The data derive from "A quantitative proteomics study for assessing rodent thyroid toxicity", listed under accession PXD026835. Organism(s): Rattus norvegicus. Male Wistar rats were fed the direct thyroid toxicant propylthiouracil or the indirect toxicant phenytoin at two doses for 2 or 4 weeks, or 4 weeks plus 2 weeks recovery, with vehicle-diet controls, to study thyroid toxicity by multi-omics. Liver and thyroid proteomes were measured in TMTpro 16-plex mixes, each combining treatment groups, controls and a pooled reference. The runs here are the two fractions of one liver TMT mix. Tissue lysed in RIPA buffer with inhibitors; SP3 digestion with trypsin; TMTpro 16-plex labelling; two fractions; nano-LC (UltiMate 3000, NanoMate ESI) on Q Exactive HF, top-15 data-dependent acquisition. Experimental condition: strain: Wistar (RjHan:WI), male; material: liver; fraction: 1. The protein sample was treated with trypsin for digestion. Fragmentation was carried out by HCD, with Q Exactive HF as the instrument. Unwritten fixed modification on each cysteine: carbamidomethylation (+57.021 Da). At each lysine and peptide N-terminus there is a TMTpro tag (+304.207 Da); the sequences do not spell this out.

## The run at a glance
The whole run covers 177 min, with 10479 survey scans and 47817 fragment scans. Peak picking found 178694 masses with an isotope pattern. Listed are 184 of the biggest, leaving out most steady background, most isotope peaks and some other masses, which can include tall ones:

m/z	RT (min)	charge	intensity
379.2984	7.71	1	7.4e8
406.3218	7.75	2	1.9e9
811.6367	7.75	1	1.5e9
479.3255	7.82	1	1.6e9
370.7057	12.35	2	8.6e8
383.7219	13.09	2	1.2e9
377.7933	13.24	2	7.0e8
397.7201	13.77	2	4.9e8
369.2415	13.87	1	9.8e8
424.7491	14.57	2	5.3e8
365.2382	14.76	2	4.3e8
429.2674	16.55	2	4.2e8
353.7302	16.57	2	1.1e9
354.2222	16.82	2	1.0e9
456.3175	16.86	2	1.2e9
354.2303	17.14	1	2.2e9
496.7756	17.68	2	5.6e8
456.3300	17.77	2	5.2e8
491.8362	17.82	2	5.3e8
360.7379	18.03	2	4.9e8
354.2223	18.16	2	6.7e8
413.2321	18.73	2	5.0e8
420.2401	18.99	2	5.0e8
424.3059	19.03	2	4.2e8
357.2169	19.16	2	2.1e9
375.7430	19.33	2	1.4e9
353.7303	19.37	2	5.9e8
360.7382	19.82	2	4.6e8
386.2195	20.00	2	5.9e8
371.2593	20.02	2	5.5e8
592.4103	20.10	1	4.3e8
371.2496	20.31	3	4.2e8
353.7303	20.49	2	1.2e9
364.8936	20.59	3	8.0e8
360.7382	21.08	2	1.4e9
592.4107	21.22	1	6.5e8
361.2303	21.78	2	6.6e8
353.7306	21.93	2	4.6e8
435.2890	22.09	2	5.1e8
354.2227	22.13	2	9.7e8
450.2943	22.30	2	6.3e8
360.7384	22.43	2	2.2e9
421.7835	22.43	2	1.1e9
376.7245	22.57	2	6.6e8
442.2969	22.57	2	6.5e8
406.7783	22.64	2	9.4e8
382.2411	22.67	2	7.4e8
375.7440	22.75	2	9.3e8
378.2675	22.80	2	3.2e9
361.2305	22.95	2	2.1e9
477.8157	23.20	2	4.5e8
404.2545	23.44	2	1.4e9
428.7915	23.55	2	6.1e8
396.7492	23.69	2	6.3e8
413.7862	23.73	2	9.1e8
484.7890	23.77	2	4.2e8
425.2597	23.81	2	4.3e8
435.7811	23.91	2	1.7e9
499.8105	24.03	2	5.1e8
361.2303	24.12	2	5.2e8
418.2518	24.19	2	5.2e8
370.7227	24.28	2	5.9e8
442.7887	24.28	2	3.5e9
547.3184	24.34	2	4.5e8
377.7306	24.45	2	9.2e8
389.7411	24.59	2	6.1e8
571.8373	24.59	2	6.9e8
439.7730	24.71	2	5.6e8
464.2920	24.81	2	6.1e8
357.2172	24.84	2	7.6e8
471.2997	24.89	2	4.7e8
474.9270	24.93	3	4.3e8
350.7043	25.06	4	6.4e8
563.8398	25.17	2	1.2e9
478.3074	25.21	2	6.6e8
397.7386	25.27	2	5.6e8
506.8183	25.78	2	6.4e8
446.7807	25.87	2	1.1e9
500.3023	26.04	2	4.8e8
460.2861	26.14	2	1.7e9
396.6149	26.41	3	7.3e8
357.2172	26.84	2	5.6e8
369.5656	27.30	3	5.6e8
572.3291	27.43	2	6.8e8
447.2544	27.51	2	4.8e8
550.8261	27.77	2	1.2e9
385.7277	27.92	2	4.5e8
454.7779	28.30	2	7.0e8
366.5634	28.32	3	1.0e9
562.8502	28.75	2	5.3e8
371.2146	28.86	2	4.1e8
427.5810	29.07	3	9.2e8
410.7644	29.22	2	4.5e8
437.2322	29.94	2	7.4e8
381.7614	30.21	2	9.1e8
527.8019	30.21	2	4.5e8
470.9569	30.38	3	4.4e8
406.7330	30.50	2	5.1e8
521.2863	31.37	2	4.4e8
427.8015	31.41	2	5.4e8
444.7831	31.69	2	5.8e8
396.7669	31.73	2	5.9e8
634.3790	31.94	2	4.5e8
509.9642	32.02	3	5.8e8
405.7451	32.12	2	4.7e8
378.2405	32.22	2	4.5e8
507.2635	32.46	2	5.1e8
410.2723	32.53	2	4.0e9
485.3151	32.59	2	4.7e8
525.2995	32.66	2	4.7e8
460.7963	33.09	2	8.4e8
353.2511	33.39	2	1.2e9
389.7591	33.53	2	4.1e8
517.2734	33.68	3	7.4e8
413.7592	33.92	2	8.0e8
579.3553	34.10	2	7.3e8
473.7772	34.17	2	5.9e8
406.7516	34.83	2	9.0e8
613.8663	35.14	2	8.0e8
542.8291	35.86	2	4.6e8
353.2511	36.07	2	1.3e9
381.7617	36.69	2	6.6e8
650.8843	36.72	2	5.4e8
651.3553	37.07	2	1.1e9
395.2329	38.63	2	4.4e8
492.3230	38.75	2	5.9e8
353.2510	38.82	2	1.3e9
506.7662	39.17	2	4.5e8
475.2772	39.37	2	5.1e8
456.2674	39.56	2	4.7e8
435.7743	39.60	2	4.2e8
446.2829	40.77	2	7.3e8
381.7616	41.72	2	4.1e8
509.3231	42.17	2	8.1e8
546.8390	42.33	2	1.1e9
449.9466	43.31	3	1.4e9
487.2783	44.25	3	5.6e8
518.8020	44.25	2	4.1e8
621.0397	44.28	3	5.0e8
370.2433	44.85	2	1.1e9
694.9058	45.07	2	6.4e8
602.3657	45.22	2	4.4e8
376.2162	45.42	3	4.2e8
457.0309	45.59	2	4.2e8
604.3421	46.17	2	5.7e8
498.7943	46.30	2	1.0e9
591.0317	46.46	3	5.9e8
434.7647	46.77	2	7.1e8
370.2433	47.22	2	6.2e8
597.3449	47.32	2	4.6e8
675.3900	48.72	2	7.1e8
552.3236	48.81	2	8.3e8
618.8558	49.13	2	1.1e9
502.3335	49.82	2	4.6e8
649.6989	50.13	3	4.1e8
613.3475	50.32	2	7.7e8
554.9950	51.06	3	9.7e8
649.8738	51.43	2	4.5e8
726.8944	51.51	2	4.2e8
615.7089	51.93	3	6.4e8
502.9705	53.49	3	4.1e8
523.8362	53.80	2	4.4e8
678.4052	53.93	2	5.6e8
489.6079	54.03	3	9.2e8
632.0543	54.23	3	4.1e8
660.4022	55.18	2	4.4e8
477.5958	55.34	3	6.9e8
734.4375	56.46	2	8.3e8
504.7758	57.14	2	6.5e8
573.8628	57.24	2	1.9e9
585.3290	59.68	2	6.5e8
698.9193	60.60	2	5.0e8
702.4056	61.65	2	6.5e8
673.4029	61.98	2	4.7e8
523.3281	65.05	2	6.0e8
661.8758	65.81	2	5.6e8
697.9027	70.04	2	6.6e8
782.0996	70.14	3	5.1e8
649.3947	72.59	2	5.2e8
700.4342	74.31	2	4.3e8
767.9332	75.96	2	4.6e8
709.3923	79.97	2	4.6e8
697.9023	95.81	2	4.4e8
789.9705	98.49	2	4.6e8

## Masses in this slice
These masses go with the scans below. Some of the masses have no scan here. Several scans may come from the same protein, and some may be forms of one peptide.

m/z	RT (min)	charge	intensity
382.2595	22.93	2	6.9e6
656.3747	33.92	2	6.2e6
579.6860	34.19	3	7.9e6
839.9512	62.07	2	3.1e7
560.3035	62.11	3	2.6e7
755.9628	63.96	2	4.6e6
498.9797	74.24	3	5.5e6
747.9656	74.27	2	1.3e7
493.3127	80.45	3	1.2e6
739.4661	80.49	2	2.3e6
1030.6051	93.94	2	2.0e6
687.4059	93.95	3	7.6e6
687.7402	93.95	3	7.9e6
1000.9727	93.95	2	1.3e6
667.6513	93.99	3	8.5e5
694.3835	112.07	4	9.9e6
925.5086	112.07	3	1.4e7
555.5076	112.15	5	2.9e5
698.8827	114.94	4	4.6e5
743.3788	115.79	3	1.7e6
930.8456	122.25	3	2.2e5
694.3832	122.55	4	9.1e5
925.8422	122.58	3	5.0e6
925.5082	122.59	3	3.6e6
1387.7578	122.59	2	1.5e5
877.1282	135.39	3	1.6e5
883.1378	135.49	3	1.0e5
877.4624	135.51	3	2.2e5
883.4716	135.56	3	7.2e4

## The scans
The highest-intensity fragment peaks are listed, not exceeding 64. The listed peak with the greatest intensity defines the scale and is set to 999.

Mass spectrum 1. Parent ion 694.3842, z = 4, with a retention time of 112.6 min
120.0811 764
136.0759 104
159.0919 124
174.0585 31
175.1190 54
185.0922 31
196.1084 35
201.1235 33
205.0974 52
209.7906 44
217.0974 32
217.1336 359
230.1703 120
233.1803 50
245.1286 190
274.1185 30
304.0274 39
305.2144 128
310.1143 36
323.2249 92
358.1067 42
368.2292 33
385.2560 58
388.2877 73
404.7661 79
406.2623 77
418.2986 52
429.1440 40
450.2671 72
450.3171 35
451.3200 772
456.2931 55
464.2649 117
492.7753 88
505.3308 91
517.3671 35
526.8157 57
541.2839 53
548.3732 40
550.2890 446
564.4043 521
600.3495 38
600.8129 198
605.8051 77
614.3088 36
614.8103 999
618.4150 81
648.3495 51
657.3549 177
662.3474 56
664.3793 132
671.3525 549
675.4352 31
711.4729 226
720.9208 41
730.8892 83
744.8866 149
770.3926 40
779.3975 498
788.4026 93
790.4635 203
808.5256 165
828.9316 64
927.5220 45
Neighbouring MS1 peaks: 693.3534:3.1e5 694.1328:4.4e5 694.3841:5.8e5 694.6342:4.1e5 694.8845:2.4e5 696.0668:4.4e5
Assigned peaks: 120.0811 Imm-F | 185.0922 internal SP | 205.0974 internal FG | 217.1336 internal PF-CO | 245.1286 internal PF | 305.2144 intact tag | 310.1143 internal GDH | 404.7661 y(4)++ | 406.2623 b(1) | 451.3200 y(1) | 464.2649 b(6)++ | 492.7753 b(7)++ | 505.3308 b(2) | 541.2839 b(8)-H2O++ | 550.2890 b(8)++ | 564.4043 y(2) | 605.8051 b(9)-H2O++ | 614.8103 b(9)++ | 618.4150 b(3) | 662.3474 b(10)-H2O++ | 671.3525 b(10)++ | 675.4352 b(4) | 711.4729 y(3) | 744.8866 b(11)++ | 779.3975 b(12)-H2O++ | 788.4026 b(12)++ | 790.4635 b(5) | 808.5256 y(4) | 828.9316 b(13)-H2O++ | 927.5220 b(6)
Candidate sequences:
  TVIGDHGDELFSVFGSPFLK at M+1 (0.50)
  TVIGDHGDEIFSVFGSPFLK at M+1 (0.50)

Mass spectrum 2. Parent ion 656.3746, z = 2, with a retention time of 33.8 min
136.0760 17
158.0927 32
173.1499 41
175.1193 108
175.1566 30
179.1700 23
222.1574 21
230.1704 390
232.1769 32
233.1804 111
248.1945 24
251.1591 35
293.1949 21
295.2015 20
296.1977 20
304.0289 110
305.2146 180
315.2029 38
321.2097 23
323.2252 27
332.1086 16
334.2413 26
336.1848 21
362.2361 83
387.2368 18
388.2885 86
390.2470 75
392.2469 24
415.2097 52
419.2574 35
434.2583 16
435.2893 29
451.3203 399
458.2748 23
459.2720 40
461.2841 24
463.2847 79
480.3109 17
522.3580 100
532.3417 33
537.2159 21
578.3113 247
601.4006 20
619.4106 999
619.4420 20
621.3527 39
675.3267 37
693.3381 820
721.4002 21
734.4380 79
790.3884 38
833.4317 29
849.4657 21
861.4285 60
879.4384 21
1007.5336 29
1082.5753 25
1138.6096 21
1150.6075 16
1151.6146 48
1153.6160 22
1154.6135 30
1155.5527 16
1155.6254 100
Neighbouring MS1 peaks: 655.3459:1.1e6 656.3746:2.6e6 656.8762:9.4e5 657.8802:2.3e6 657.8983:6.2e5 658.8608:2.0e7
Assigned peaks: 305.2146 intact tag | 332.1086 internal TDD | 334.2413 a(1) | 362.2361 b(1) | 435.2893 a(2) | 451.3203 y(1) | 463.2847 b(2) | 522.3580 y(2) | 578.3113 b(3) | 601.4006 y(3)-H2O | 619.4106 y(3) | 675.3267 b(4)-H2O | 693.3381 b(4) | 734.4380 y(4) | 790.3884 b(5) | 833.4317 a(6) | 849.4657 y(5) | 861.4285 b(6)
Candidate sequences:
  GTDDPAK (0.99)

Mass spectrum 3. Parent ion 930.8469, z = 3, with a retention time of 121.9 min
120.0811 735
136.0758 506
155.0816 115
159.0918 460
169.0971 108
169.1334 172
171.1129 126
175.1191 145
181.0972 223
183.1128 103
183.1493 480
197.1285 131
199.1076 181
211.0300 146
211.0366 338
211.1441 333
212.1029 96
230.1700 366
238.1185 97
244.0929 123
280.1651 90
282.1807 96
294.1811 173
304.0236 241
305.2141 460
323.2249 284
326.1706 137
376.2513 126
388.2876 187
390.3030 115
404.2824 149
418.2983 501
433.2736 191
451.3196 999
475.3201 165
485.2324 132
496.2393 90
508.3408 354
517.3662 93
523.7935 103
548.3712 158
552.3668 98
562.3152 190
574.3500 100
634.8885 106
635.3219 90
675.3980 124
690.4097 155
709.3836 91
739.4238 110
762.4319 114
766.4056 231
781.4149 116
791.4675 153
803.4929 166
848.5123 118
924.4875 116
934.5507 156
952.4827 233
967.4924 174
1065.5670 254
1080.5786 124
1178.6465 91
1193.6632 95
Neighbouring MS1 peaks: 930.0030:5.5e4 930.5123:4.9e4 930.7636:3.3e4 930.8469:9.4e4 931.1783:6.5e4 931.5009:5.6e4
Assigned peaks: 120.0811 Imm-F | 136.0758 Imm-Y | 159.0918 Imm-W | 305.2141 intact tag | 433.2736 b(1) | 451.3196 y(1) | 508.3408 y(2) | 562.3152 b(2) | 709.3836 b(3) | 766.4056 b(4) | 924.4875 a(5) | 934.5507 y(6) | 952.4827 b(5) | 1065.5670 b(6) | 1080.5786 y(7)-NH3 | 1178.6465 b(7)
Candidate sequences:
  QEFGWIIPTLM(ox)GYPLSEGK (0.90)

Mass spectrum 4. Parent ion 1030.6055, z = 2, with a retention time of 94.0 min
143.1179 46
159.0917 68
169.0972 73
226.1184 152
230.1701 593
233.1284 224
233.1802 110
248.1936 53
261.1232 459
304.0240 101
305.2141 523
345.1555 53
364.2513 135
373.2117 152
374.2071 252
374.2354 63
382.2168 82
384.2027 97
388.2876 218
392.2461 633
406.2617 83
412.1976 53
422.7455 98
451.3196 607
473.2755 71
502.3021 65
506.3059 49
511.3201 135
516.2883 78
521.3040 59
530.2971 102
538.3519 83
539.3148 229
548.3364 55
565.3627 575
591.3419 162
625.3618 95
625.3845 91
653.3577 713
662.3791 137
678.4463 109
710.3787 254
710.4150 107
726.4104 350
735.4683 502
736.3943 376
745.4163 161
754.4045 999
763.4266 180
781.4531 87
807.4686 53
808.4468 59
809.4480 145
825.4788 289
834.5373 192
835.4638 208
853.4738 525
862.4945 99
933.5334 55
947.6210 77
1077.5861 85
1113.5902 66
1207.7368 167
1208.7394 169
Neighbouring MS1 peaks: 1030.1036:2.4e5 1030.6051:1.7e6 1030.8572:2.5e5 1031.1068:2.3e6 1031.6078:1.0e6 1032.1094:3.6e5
Assigned peaks: 233.1284 internal PY-CO | 261.1232 internal PY | 305.2141 intact tag | 364.2513 a(1) | 374.2071 internal PYI | 392.2461 b(1) | 451.3196 y(1) | 473.2755 internal VPYI | 511.3201 a(2) | 521.3040 b(2)-H2O | 530.2971 internal PYIVG | 539.3148 b(2) | 548.3364 y(2)-NH3 | 565.3627 y(2) | 625.3618 a(3) | 653.3577 b(3) | 678.4463 y(3) | 726.4104 a(4) | 735.4683 y(4) | 736.3943 b(4)-H2O | 754.4045 b(4) | 825.4788 a(5) | 834.5373 y(5) | 835.4638 b(5)-H2O | 853.4738 b(5) | 947.6210 y(6) | 1113.5902 b(7) | 1207.7368 y(8) | 1208.7394 y(8) isotope
Candidate sequences:
  SFNTVPYIVGINK (0.99)

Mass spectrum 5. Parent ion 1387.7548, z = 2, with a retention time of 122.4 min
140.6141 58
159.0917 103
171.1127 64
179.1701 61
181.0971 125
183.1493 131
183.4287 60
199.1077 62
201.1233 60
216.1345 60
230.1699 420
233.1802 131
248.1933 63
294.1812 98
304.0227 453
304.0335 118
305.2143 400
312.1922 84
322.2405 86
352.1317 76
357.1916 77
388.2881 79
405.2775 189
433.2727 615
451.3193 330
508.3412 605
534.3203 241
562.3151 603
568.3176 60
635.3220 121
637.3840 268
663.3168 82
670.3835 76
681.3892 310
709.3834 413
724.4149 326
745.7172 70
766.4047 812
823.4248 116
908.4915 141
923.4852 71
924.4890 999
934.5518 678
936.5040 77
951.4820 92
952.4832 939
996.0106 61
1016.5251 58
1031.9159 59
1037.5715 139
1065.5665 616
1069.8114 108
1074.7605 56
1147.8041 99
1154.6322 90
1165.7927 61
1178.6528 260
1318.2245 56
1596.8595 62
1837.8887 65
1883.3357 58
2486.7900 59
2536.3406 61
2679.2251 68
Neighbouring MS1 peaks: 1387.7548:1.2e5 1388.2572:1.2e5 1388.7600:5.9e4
Relative to scan 3, the neutral mass is about 16.02 Da lighter. The peaks in common include scan 3's b(3), b(4), b(5), b(6), b(7), y(1), y(2) and y(6).
Assigned peaks: 159.0917 Imm-W | 171.1127 internal PT-CO | 181.0971 internal PT-H2O | 199.1077 internal PT | 201.1233 internal LS | 294.1812 internal IPT-H2O | 305.2143 intact tag | 312.1922 internal IPT | 352.1317 internal MGY | 357.1916 internal GWI | 405.2775 a(1) | 433.2727 b(1) | 451.3193 y(1) | 508.3412 y(2) | 534.3203 a(2) | 562.3151 b(2) | 637.3840 y(3) | 663.3168 internal PTLMGY | 681.3892 a(3) | 709.3834 b(3) | 724.4149 y(4) | 766.4047 b(4) | 924.4890 a(5) | 934.5518 y(6) | 952.4832 b(5) | 1037.5715 a(6) | 1065.5665 b(6) | 1154.6322 y(8) | 1178.6528 b(7) | 1596.8595 y(12)
Candidate sequences:
  QEFGWIIPTLMGYPLSEGK (0.99)

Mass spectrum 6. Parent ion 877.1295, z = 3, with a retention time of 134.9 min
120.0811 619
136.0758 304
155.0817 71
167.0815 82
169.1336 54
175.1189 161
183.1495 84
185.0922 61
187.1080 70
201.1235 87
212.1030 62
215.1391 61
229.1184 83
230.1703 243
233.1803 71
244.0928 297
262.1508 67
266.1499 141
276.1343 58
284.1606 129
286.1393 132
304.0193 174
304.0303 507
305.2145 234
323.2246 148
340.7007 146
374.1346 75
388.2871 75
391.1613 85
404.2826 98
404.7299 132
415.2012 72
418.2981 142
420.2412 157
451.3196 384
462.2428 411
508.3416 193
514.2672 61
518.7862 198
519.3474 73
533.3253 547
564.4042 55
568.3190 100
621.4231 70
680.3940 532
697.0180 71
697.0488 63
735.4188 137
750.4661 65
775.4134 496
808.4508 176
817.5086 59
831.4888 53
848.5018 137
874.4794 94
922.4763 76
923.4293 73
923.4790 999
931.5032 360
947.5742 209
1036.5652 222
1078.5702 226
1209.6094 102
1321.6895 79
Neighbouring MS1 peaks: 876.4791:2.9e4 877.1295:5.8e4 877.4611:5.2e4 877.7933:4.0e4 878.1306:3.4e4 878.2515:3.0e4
Assigned peaks: 120.0811 Imm-F | 167.0815 internal PS-H2O | 175.1189 y(1) | 185.0922 internal PS | 187.1080 internal SV | 201.1235 internal DL-CO | 229.1184 internal DL | 244.0928 internal QD | 262.1508 y(2) | 266.1499 internal VPS-H2O | 276.1343 internal FQ | 284.1606 internal VPS | 286.1393 internal VAD | 305.2145 intact tag | 391.1613 internal FQD | 415.2012 internal PSVM | 420.2412 b(1) | 514.2672 internal PSVMV | 533.3253 b(2) | 680.3940 b(3) | 775.4134 y(7) | 808.4508 b(4) | 874.4794 y(8) | 923.4790 b(5) | 931.5032 y(9) | 1036.5652 b(6) | 1078.5702 y(10) | 1209.6094 y(11) | 1321.6895 b(9)
Candidate sequences:
  DLFQDLVADVMFGVPSVMVSR (0.99)

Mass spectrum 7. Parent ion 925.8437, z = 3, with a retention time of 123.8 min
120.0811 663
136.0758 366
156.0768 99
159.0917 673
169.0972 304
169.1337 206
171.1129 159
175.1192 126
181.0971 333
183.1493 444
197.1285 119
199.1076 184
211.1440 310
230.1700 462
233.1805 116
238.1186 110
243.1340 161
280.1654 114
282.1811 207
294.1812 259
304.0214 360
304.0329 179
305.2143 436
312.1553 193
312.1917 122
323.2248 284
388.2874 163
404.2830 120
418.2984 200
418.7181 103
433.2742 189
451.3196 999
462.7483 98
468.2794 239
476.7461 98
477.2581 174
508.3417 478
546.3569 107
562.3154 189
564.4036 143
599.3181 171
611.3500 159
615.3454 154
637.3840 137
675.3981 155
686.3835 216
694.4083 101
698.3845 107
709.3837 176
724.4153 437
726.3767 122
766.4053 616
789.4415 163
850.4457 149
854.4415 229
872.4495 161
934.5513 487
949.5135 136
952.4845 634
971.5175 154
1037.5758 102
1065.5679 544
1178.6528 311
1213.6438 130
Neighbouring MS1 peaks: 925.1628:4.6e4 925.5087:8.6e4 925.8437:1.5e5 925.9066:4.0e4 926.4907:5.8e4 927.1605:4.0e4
Assigned peaks: 120.0811 Imm-F | 136.0758 Imm-Y | 159.0917 Imm-W | 171.1129 internal PT-CO | 181.0971 internal PT-H2O | 183.1493 internal IP-CO | 199.1076 internal PT | 211.1440 internal IP | 294.1812 internal IPT-H2O | 305.2143 intact tag | 312.1917 internal IPT | 433.2742 b(1) | 451.3196 y(1) | 508.3417 y(2) | 562.3154 b(2) | 637.3840 y(3) | 709.3837 b(3) | 724.4153 y(4) | 766.4053 b(4) | 934.5513 y(6) | 952.4845 b(5) | 1037.5758 a(6) | 1065.5679 b(6) | 1178.6528 b(7)
Candidate sequences:
  QEFGWIIPTLMGYPLSEGK at M+1 (0.99)

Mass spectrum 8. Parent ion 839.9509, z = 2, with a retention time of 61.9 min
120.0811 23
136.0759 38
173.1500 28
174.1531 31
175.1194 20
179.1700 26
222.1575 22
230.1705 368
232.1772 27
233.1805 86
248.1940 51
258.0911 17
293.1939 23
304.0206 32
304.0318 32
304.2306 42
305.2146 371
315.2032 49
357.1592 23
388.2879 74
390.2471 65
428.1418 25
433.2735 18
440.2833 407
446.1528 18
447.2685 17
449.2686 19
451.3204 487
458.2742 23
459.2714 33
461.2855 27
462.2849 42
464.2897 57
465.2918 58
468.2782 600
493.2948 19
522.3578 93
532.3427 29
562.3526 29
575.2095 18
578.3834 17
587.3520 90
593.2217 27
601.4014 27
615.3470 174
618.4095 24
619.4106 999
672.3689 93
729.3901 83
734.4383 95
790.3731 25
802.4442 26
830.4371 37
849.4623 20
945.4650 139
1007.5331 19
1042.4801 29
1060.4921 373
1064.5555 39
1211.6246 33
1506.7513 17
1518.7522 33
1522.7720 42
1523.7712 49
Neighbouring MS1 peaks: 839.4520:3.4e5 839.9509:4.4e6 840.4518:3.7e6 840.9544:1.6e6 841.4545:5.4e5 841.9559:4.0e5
Compared with scan 2, this peptide measures about 367.15 Da heavier. Recurring here: scan 2's y(1), y(2), y(3), y(4) and y(5). Shifted by that mass: scan 2's b(1) to 729.3901 (b(4) here), b(2) to 830.4371 (b(5) here), b(3) to 945.4650 (b(6) here), b(4) to 1060.4921 (b(7) here).
Assigned peaks: 120.0811 Imm-F | 136.0759 Imm-Y | 305.2146 intact tag | 440.2833 a(1) | 451.3204 y(1) | 468.2782 b(1) | 522.3578 y(2) | 587.3520 a(2) | 601.4014 y(3)-H2O | 615.3470 b(2) | 619.4106 y(3) | 672.3689 b(3) | 729.3901 b(4) | 734.4383 y(4) | 802.4442 a(5) | 830.4371 b(5) | 849.4623 y(5) | 945.4650 b(6) | 1007.5331 y(7) | 1042.4801 b(7)-H2O | 1060.4921 b(7) | 1064.5555 y(8) | 1211.6246 y(9)
Candidate sequences:
  YFGGTDDPAK (0.99)

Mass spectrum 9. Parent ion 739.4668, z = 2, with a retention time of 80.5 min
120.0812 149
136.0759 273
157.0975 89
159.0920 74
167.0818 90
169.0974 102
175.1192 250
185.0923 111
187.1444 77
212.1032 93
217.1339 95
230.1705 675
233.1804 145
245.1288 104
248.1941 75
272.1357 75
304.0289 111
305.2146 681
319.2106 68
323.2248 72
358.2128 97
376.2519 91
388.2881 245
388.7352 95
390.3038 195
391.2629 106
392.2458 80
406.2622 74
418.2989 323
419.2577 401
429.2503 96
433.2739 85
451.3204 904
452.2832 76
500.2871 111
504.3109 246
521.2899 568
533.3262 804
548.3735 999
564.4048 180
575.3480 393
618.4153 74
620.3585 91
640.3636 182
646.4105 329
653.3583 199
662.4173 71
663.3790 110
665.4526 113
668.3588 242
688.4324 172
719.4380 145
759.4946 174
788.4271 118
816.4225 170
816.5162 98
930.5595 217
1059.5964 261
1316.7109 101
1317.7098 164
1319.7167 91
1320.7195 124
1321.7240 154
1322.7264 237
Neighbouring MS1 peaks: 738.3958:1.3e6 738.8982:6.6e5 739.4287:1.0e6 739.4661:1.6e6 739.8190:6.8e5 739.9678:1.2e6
Assigned peaks: 305.2146 intact tag | 390.3038 a(1) | 418.2989 b(1) | 451.3204 y(1) | 533.3262 b(2) | 548.3735 y(2) | 618.4153 a(3) | 646.4105 b(3) | 662.4173 y(3) | 719.4380 y(4) | 759.4946 b(4) | 816.5162 b(5) | 930.5595 b(6)
Candidate sequences:
  LDLLGNPK (0.99)

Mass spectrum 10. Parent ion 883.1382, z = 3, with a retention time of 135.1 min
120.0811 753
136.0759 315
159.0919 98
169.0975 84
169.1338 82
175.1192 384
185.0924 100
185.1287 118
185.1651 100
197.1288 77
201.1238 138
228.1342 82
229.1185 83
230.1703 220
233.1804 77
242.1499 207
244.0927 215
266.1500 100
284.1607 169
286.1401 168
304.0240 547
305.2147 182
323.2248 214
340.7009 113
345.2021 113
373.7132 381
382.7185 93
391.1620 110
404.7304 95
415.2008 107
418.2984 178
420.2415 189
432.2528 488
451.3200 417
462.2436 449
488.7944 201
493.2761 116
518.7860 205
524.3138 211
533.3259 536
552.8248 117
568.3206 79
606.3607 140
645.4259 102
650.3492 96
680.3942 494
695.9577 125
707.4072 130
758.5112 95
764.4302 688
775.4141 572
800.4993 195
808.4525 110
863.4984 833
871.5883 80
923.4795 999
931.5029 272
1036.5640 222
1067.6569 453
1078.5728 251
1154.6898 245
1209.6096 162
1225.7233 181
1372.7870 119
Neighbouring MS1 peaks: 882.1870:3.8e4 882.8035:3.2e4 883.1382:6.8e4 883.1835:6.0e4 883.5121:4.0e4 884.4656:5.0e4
Assigned peaks: 120.0811 Imm-F | 175.1192 y(1) | 266.1500 internal VPS-H2O | 284.1607 internal VPS | 286.1401 internal VAD | 305.2147 intact tag | 391.1620 internal FQD | 415.2008 internal PSVM | 420.2415 b(1) | 533.3259 b(2) | 680.3942 b(3) | 775.4141 y(7) | 808.4525 b(4) | 923.4795 b(5) | 931.5029 y(9) | 1036.5640 b(6) | 1078.5728 y(10)
Candidate sequences:
  DLFQDLVADVM(ox)FGVPSVMVSR at M+2 (0.90)

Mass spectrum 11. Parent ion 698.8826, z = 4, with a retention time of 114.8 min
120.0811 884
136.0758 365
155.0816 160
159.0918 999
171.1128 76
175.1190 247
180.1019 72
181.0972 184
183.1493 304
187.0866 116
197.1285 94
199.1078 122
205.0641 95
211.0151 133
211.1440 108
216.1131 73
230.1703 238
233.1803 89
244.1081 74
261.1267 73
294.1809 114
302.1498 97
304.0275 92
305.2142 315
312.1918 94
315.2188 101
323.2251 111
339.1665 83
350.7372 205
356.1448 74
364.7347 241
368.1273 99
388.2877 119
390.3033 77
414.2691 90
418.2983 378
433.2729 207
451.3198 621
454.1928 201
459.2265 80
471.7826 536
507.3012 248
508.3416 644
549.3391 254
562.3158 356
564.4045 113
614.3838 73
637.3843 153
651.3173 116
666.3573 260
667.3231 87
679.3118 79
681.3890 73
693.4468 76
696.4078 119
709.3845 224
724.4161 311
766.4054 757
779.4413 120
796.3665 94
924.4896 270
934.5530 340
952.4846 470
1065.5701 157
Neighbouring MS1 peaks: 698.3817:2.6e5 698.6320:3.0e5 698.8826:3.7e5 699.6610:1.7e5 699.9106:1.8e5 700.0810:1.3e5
Assigned peaks: 120.0811 Imm-F | 136.0758 Imm-Y | 159.0918 Imm-W | 171.1128 internal PT-CO | 181.0972 internal PT-H2O | 183.1493 internal IP-CO | 199.1078 internal PT | 205.0641 internal M(ox)G | 211.1440 internal IP | 216.1131 internal GW-CO | 244.1081 internal GW | 261.1267 internal LM(ox) | 294.1809 internal IPT-H2O | 305.2142 intact tag | 312.1918 internal IPT | 368.1273 internal M(ox)GY | 433.2729 b(1) | 451.3198 y(1) | 459.2265 internal PTLM(ox) | 508.3416 y(2) | 562.3158 b(2) | 637.3843 y(3) | 679.3118 internal PTLM(ox)GY | 681.3890 a(3) | 709.3845 b(3) | 724.4161 y(4) | 766.4054 b(4) | 924.4896 a(5) | 934.5530 y(6) | 952.4846 b(5) | 1065.5701 b(6)
Candidate sequences:
  QEFGWIIPTLM(ox)GYPLSEGK at M+2 (0.99)

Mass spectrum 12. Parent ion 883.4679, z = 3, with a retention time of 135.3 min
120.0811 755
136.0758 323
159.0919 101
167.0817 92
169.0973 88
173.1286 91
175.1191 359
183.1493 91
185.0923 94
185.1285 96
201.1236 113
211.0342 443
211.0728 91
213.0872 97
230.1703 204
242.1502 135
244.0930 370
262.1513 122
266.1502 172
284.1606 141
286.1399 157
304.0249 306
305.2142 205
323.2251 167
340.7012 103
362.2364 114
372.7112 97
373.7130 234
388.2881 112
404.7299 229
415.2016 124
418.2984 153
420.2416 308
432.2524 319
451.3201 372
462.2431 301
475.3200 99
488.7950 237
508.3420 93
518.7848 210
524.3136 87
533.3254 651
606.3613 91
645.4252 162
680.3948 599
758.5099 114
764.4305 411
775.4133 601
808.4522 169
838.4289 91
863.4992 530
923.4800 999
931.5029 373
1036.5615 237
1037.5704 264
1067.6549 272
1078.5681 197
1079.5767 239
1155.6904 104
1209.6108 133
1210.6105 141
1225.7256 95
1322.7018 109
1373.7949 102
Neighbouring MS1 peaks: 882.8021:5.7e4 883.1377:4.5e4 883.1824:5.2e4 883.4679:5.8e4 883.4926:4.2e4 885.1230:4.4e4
Assigned peaks: 120.0811 Imm-F | 175.1191 y(1) | 262.1513 y(2) | 266.1502 internal VPS-H2O | 284.1606 internal VPS | 286.1399 internal VAD | 305.2142 intact tag | 415.2016 internal PSVM | 420.2416 b(1) | 533.3254 b(2) | 680.3948 b(3) | 775.4133 y(7) | 808.4522 b(4) | 923.4800 b(5) | 931.5029 y(9) | 1036.5615 b(6) | 1037.5704 b(6) isotope | 1078.5681 y(10) | 1079.5767 y(10) isotope
Candidate sequences:
  DLFQDLVADVM(ox)FGVPSVMVSR at M+3 (0.90)

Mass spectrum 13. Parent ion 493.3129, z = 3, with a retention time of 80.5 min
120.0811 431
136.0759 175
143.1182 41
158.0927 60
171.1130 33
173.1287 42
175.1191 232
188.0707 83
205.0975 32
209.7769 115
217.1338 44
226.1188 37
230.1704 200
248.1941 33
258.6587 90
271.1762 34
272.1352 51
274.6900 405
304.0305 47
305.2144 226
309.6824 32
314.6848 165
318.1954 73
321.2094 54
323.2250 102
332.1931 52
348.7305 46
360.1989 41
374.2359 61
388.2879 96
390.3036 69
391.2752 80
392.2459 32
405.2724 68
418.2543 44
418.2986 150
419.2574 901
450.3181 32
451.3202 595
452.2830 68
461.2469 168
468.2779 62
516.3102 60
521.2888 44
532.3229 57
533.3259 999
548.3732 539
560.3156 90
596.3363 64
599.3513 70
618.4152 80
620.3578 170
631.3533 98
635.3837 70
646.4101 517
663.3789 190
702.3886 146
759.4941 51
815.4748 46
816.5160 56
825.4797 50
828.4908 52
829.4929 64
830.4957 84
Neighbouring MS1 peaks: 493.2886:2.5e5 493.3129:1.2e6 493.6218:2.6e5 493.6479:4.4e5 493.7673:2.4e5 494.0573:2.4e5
The same neutral mass as scan 9, in a different charge state and at about the same time. Shared peaks include that scan's b(1), b(2), b(3), b(4), b(5), y(1) and y(2).
Assigned peaks: 274.6900 y(2)++ | 305.2144 intact tag | 390.3036 a(1) | 418.2986 b(1) | 451.3202 y(1) | 533.3259 b(2) | 548.3732 y(2) | 618.4152 a(3) | 646.4101 b(3) | 759.4941 b(4) | 816.5160 b(5)
Candidate sequences:
  LDLLGNPK (0.99)
Looks chimeric with: NPFLAAVTANR, charge 3, m/z 493.29; its peaks: 175.1191 y(1) | 360.1989 y(3) | 461.2469 y(4) | 516.3102 b(2) | 560.3156 y(5) | 631.3533 y(6) | 663.3789 b(3) | 702.3886 y(7) | 815.4748 y(8)

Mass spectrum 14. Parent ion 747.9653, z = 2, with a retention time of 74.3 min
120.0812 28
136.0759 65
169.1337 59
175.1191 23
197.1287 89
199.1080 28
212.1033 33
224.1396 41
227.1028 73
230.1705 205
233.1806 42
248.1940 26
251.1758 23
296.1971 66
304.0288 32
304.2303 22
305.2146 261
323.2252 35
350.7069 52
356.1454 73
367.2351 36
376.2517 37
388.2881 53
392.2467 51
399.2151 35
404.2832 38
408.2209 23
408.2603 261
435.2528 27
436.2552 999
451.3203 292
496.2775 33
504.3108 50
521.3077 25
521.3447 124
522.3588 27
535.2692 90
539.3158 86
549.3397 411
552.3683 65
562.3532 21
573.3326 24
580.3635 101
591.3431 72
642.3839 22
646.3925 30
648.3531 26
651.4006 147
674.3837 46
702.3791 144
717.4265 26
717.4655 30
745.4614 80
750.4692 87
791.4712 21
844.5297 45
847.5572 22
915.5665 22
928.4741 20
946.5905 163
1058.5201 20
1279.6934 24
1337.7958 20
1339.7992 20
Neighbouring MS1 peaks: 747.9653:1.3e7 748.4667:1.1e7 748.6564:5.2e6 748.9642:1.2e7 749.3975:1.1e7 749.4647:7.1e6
Assigned peaks: 169.1337 internal PV-CO | 197.1287 internal PV | 296.1971 internal PVV | 305.2146 intact tag | 367.2351 internal PVVA | 408.2603 a(1) | 436.2552 b(1) | 451.3203 y(1) | 496.2775 internal PVVAE | 521.3447 a(2) | 549.3397 b(2) | 562.3532 y(2)-H2O | 580.3635 y(2) | 646.3925 b(3) | 651.4006 y(3) | 717.4655 a(4) | 745.4614 b(4) | 750.4692 y(4) | 844.5297 b(5) | 915.5665 b(6) | 946.5905 y(6)
Candidate sequences:
  MIPVVAEK (0.99)

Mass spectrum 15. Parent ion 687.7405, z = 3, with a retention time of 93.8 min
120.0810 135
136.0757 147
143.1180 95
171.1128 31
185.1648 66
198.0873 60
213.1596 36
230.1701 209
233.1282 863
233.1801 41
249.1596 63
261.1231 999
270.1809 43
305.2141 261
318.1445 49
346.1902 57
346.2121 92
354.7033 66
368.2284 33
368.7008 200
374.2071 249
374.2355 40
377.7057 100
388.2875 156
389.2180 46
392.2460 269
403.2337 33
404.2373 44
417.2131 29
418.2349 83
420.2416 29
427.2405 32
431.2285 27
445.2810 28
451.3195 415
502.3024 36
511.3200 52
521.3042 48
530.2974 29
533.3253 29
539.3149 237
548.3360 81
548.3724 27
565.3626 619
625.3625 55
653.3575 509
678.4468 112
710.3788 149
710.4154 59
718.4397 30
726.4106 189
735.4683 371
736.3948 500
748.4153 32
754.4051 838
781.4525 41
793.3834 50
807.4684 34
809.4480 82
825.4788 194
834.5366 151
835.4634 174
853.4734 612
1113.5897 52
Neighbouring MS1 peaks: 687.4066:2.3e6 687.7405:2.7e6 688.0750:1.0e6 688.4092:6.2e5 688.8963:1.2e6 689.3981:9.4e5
Assigned peaks: 120.0810 Imm-F | 136.0757 Imm-Y | 143.1180 internal GI-CO | 171.1128 internal GI | 185.1648 internal IV-CO | 213.1596 internal IV | 233.1282 internal PY-CO | 261.1231 internal PY | 270.1809 internal IVG | 305.2141 intact tag | 374.2071 internal PYI | 392.2460 b(1) | 451.3195 y(1) | 511.3200 a(2) | 521.3042 b(2)-H2O | 530.2974 internal PYIVG | 539.3149 b(2) | 548.3360 y(2)-NH3 | 565.3626 y(2) | 625.3625 a(3) | 653.3575 b(3) | 678.4468 y(3) | 718.4397 y(4)-NH3 | 726.4106 a(4) | 735.4683 y(4) | 736.3948 b(4)-H2O | 754.4051 b(4) | 825.4788 a(5) | 834.5366 y(5) | 835.4634 b(5)-H2O | 853.4734 b(5) | 1113.5897 b(7)
Candidate sequences:
  SFNTVPYIVGINK at M+1 (0.99)

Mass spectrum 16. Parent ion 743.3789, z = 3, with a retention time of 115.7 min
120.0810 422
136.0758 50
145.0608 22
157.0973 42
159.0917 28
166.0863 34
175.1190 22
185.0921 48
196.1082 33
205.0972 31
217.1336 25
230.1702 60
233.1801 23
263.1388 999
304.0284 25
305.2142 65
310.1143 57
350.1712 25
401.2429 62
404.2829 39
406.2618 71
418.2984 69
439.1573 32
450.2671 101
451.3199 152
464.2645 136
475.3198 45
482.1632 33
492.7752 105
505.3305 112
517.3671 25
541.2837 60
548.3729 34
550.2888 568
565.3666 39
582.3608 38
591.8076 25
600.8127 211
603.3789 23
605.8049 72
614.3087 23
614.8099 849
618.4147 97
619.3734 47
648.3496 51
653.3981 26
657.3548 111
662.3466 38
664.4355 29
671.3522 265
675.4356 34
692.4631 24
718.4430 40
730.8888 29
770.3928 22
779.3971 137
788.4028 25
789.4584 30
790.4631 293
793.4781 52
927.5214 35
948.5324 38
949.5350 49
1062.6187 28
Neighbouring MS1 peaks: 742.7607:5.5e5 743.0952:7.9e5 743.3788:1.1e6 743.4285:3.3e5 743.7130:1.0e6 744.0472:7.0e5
Assigned peaks: 120.0810 Imm-F | 145.0608 internal GS | 157.0973 internal SP-CO | 166.0863 y(1) | 185.0921 internal SP | 205.0972 internal FG | 263.1388 y(2) | 305.2142 intact tag | 310.1143 internal GDH | 350.1712 y(3) | 406.2618 b(1) | 439.1573 internal HGDE | 464.2645 b(6)++ | 492.7752 b(7)++ | 505.3305 b(2) | 541.2837 b(8)-H2O++ | 550.2888 b(8)++ | 605.8049 b(9)-H2O++ | 614.8099 b(9)++ | 618.4147 b(3) | 662.3466 b(10)-H2O++ | 671.3522 b(10)++ | 675.4356 b(4) | 779.3971 b(12)-H2O++ | 788.4028 b(12)++ | 790.4631 b(5) | 927.5214 b(6)
Candidate sequences:
  TVIGDHGDELFSVFGSPF (0.50)
  TVIGDHGDEIFSVFGSPF (0.50)

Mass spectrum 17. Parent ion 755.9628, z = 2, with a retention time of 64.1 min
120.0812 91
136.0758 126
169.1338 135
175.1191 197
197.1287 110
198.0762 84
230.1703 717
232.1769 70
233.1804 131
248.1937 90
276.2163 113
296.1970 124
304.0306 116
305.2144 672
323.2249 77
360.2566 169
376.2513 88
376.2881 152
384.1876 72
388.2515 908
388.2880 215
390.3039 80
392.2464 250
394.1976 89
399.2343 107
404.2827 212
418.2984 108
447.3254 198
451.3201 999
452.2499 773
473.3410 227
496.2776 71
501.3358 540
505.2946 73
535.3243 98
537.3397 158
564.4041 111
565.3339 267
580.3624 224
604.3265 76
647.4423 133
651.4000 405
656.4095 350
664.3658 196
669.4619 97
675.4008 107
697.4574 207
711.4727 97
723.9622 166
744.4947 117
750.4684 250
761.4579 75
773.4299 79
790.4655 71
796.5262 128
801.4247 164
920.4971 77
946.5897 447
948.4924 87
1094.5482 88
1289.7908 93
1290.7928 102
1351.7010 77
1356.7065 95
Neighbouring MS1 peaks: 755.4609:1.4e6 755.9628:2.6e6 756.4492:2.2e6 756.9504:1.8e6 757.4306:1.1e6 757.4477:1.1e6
Compared with scan 14, the neutral mass is about 16.00 Da heavier. The peaks in common include scan 14's y(1), y(2), y(3), y(4) and y(6). Moved by the same mass: scan 14's b(1) to 452.2499, b(2) to 565.3339, b(4) to 761.4579.
Assigned peaks: 296.1970 internal PVV | 305.2144 intact tag | 451.3201 y(1) | 452.2499 b(1) | 496.2776 internal PVVAE | 501.3358 b(2)-CH4SO | 537.3397 a(2) | 565.3339 b(2) | 580.3624 y(2) | 651.4000 y(3) | 697.4574 b(4)-CH4SO | 723.9622 precursor-CH4SO++ | 750.4684 y(4) | 761.4579 b(4) | 796.5262 b(5)-CH4SO | 946.5897 y(6)
Candidate sequences:
  M(ox)IPVVAEK (0.99)

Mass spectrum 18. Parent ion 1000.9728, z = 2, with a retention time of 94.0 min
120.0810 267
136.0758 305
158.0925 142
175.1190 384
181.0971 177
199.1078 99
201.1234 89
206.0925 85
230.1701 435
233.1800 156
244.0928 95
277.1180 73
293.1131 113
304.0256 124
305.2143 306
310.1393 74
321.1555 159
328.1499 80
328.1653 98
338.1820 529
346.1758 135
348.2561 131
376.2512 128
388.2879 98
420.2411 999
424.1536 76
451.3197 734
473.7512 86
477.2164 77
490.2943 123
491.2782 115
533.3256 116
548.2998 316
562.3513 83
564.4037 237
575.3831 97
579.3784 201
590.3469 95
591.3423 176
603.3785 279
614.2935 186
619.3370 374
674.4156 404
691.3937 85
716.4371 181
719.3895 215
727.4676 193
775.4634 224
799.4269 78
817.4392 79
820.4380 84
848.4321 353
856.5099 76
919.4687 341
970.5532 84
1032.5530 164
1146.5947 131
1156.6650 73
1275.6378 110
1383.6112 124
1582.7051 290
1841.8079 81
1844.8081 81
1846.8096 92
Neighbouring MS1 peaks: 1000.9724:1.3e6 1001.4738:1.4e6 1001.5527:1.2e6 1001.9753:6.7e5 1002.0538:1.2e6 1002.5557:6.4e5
Assigned peaks: 120.0810 Imm-F | 136.0758 Imm-Y | 158.0925 y(1)-NH3 | 175.1190 y(1) | 305.2143 intact tag | 321.1555 y(2)-NH3 | 328.1653 internal PTF-H2O | 338.1820 y(2) | 346.1758 internal PTF | 420.2411 b(1) | 424.1536 internal MYE | 477.2164 internal PTFM | 491.2782 b(2) | 548.2998 b(3) | 591.3423 a(4) | 614.2935 y(4) | 619.3370 b(4) | 799.4269 b(6)-H2O | 817.4392 b(6)
Candidate sequences:
  DAGAPTFMYEFEYR (0.99)

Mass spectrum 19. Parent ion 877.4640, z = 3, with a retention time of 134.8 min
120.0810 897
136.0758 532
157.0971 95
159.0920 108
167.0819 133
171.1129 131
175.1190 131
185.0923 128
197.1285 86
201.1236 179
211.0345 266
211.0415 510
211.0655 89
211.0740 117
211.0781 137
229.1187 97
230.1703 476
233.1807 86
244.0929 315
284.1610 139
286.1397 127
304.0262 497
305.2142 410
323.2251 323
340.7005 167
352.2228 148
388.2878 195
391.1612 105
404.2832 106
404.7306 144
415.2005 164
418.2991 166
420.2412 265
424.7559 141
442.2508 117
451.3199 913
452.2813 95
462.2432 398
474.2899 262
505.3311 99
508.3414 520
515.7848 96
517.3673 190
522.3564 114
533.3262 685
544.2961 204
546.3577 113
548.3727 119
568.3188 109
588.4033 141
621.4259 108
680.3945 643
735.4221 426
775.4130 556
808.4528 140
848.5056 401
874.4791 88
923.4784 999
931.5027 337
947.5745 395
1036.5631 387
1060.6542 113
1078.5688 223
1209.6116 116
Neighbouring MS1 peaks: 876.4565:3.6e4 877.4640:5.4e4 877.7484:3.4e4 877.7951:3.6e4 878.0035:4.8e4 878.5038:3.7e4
Assigned peaks: 120.0810 Imm-F | 175.1190 y(1) | 284.1610 internal VPS | 286.1397 internal VAD | 305.2142 intact tag | 391.1612 internal FQD | 415.2005 internal PSVM | 420.2412 b(1) | 505.3311 a(2) | 533.3262 b(2) | 680.3945 b(3) | 775.4130 y(7) | 808.4528 b(4) | 874.4791 y(8) | 923.4784 b(5) | 931.5027 y(9) | 1036.5631 b(6) | 1078.5688 y(10) | 1209.6116 y(11)
Candidate sequences:
  DLFQDLVADVMFGVPSVMVSR at M+1 (0.99)

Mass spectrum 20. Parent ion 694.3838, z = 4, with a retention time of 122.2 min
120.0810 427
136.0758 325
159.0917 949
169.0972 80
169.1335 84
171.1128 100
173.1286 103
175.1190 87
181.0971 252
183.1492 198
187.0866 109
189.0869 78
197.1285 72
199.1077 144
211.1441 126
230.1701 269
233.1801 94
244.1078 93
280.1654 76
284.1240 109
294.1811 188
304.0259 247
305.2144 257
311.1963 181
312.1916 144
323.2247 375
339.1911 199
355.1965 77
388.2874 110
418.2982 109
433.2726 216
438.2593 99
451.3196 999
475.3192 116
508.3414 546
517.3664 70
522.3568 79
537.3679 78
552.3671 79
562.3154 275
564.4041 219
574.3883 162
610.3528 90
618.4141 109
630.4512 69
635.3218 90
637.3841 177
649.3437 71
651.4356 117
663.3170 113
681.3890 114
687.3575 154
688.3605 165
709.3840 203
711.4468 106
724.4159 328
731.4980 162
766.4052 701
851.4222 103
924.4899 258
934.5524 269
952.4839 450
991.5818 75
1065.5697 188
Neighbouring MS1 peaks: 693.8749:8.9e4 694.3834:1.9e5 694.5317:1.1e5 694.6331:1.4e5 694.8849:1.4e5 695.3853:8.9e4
The same neutral mass as scan 5, in a different charge state and at about the same time. The peaks in common include scan 5's b(4), b(5), b(6), y(1), y(2), y(3), y(4) and y(6).
Assigned peaks: 120.0810 Imm-F | 136.0758 Imm-Y | 159.0917 Imm-W | 171.1128 internal PT-CO | 181.0971 internal PT-H2O | 183.1492 internal IP-CO | 199.1077 internal PT | 211.1441 internal IP | 244.1078 internal GW | 294.1811 internal IPT-H2O | 305.2144 intact tag | 312.1916 internal IPT | 433.2726 b(1) | 451.3196 y(1) | 508.3414 y(2) | 562.3154 b(2) | 637.3841 y(3) | 663.3170 internal PTLMGY | 681.3890 a(3) | 709.3840 b(3) | 724.4159 y(4) | 766.4052 b(4) | 924.4899 a(5) | 934.5524 y(6) | 952.4839 b(5) | 1065.5697 b(6)
Candidate sequences:
  QEFGWIIPTLMGYPLSEGK (0.99)

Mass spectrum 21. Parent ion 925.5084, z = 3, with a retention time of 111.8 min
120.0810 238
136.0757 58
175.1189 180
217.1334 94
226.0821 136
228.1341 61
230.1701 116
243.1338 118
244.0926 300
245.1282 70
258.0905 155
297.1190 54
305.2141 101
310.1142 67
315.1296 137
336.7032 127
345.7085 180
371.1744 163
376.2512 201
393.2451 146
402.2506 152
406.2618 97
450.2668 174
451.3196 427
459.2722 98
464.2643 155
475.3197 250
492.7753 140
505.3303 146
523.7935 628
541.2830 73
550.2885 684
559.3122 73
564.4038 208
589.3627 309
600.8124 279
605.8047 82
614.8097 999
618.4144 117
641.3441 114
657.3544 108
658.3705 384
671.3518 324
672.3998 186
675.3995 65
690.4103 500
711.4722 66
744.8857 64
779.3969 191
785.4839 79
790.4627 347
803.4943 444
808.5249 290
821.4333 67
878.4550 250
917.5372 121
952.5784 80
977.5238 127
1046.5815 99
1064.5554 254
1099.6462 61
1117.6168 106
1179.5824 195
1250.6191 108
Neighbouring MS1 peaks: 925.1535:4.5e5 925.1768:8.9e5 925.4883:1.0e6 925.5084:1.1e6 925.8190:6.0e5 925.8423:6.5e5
Assigned peaks: 120.0810 Imm-F | 305.2141 intact tag | 310.1142 internal GDH | 406.2618 b(1) | 451.3196 y(1) | 464.2643 b(6)++ | 492.7753 b(7)++ | 505.3303 b(2) | 541.2830 b(8)-H2O++ | 550.2885 b(8)++ | 564.4038 y(2) | 605.8047 b(9)-H2O++ | 614.8097 b(9)++ | 618.4144 b(3) | 671.3518 b(10)++ | 711.4722 y(3) | 744.8857 b(11)++ | 779.3969 b(12)-H2O++ | 790.4627 b(5) | 808.5249 y(4) | 952.5784 y(6) | 1099.6462 y(7)
Candidate sequences:
  TVIGDHGDELFSVFGSPFLK at M+1 (0.50)
  TVIGDHGDEIFSVFGSPFLK at M+1 (0.50)

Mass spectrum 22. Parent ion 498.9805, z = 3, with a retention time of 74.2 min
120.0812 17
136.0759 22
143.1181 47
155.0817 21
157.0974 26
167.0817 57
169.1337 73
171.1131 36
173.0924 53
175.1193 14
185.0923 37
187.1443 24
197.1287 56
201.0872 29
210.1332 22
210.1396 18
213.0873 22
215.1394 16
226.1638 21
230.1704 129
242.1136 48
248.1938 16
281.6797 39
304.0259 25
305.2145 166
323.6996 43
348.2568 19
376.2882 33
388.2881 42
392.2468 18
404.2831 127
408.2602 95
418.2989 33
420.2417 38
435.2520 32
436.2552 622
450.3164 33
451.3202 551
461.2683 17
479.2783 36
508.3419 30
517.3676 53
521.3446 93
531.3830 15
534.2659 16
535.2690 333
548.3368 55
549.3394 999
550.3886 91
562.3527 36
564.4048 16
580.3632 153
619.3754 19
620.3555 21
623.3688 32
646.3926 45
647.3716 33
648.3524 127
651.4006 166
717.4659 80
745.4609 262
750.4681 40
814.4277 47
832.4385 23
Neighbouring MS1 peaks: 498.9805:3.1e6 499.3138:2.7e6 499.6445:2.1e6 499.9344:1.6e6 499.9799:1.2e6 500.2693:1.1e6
The same neutral mass as scan 14, at another charge and at about the same time. Shared peaks include that scan's b(1), b(2), b(3), b(4), y(1), y(2), y(3) and y(4).
Assigned peaks: 143.1181 internal VA-CO | 169.1337 internal PV-CO | 171.1131 internal VA | 173.0924 internal AE-CO | 197.1287 internal PV | 201.0872 internal AE | 226.1638 y(1)++ | 281.6797 y(2)-H2O++ | 305.2145 intact tag | 408.2602 a(1) | 436.2552 b(1) | 451.3202 y(1) | 521.3446 a(2) | 549.3394 b(2) | 562.3527 y(2)-H2O | 580.3632 y(2) | 646.3926 b(3) | 651.4006 y(3) | 717.4659 a(4) | 745.4609 b(4) | 750.4681 y(4)
Candidate sequences:
  MIPVVAEK (0.99)

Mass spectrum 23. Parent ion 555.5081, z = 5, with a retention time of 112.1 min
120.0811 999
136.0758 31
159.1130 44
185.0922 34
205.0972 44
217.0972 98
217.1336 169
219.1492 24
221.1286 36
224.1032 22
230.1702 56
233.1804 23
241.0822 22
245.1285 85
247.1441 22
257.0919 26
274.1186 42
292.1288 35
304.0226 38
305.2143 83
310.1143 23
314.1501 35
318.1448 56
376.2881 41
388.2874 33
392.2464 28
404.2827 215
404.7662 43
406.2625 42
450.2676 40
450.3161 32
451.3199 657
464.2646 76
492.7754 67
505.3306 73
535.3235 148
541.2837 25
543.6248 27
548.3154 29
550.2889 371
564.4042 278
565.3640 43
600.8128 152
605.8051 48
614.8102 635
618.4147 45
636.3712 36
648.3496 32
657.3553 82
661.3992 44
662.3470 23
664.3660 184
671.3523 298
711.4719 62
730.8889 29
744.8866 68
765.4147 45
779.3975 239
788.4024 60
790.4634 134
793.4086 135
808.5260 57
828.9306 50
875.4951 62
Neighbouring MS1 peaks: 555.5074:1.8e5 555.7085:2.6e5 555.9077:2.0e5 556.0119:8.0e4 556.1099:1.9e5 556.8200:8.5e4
Assigned peaks: 120.0811 Imm-F | 185.0922 internal SP | 205.0972 internal FG | 217.1336 internal PF-CO | 219.1492 internal VF-CO | 245.1285 internal PF | 247.1441 internal VF | 274.1186 internal FGS-H2O | 292.1288 internal FGS | 305.2143 intact tag | 310.1143 internal GDH | 404.7662 y(4)++ | 406.2625 b(1) | 451.3199 y(1) | 464.2646 b(6)++ | 492.7754 b(7)++ | 505.3306 b(2) | 541.2837 b(8)-H2O++ | 550.2889 b(8)++ | 564.4042 y(2) | 605.8051 b(9)-H2O++ | 614.8102 b(9)++ | 618.4147 b(3) | 662.3470 b(10)-H2O++ | 671.3523 b(10)++ | 711.4719 y(3) | 744.8866 b(11)++ | 779.3975 b(12)-H2O++ | 788.4024 b(12)++ | 790.4634 b(5) | 808.5260 y(4) | 828.9306 b(13)-H2O++
Candidate sequences:
  TVIGDHGDELFSVFGSPFLK (0.50)
  TVIGDHGDEIFSVFGSPFLK (0.50)

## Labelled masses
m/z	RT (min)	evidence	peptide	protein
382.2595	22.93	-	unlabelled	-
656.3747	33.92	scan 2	GTDDPAK	Ces1d (or a close relative)
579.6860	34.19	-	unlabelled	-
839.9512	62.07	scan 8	YFGGTDDPAK	Ces1d
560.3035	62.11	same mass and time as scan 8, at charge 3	YFGGTDDPAK	Ces1d
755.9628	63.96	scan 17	M(ox)IPVVAEK	Ces1d
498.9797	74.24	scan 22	MIPVVAEK	Ces1d
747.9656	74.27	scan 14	MIPVVAEK	Ces1d
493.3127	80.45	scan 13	LDLLGNPK	Ces1d
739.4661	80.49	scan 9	LDLLGNPK	Ces1d
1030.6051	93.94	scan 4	SFNTVPYIVGINK	Ces1d
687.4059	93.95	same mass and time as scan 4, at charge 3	SFNTVPYIVGINK	Ces1d
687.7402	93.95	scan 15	SFNTVPYIVGINK at M+1	Ces1d
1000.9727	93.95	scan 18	DAGAPTFMYEFEYR	Ces1d
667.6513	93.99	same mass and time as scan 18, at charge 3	DAGAPTFMYEFEYR	Ces1d
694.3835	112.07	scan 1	TVIGDHGDELFSVFGSPFLK at M+1 (I or L uncertain)	Ces1d
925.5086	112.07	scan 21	TVIGDHGDELFSVFGSPFLK at M+1 (I or L uncertain)	Ces1d
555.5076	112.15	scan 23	TVIGDHGDELFSVFGSPFLK (I or L uncertain)	Ces1d
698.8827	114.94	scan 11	QEFGWIIPTLM(ox)GYPLSEGK at M+2	Ces1d
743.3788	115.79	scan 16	TVIGDHGDELFSVFGSPF (I or L uncertain)	Ces1d
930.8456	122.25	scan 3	QEFGWIIPTLM(ox)GYPLSEGK	Ces1d
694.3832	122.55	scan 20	QEFGWIIPTLMGYPLSEGK	Ces1d
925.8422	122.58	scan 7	QEFGWIIPTLMGYPLSEGK at M+1	Ces1d
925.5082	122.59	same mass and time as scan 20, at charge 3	QEFGWIIPTLMGYPLSEGK	Ces1d
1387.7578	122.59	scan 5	QEFGWIIPTLMGYPLSEGK	Ces1d
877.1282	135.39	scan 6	DLFQDLVADVMFGVPSVMVSR	Ces1d
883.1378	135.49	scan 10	DLFQDLVADVM(ox)FGVPSVMVSR at M+2	Ces1d
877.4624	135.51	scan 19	DLFQDLVADVMFGVPSVMVSR at M+1	Ces1d
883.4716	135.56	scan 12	DLFQDLVADVM(ox)FGVPSVMVSR at M+3	Ces1d

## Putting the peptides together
- Scans 1, 2, 3, 4, 5, 6, 7, 8, 9, 10, 11, 12, 13, 14, 15, 16, 17, 18, 19, 20, 21, 22 and 23: 10 peptides of Carboxylesterase 1D (Ces1d, P16303). These scans cover residues 305-312, 339-370, 393-410, 413-433, 437-450 and 461-480 of its 565 residues. 1 of the peptides could also come from a close relative.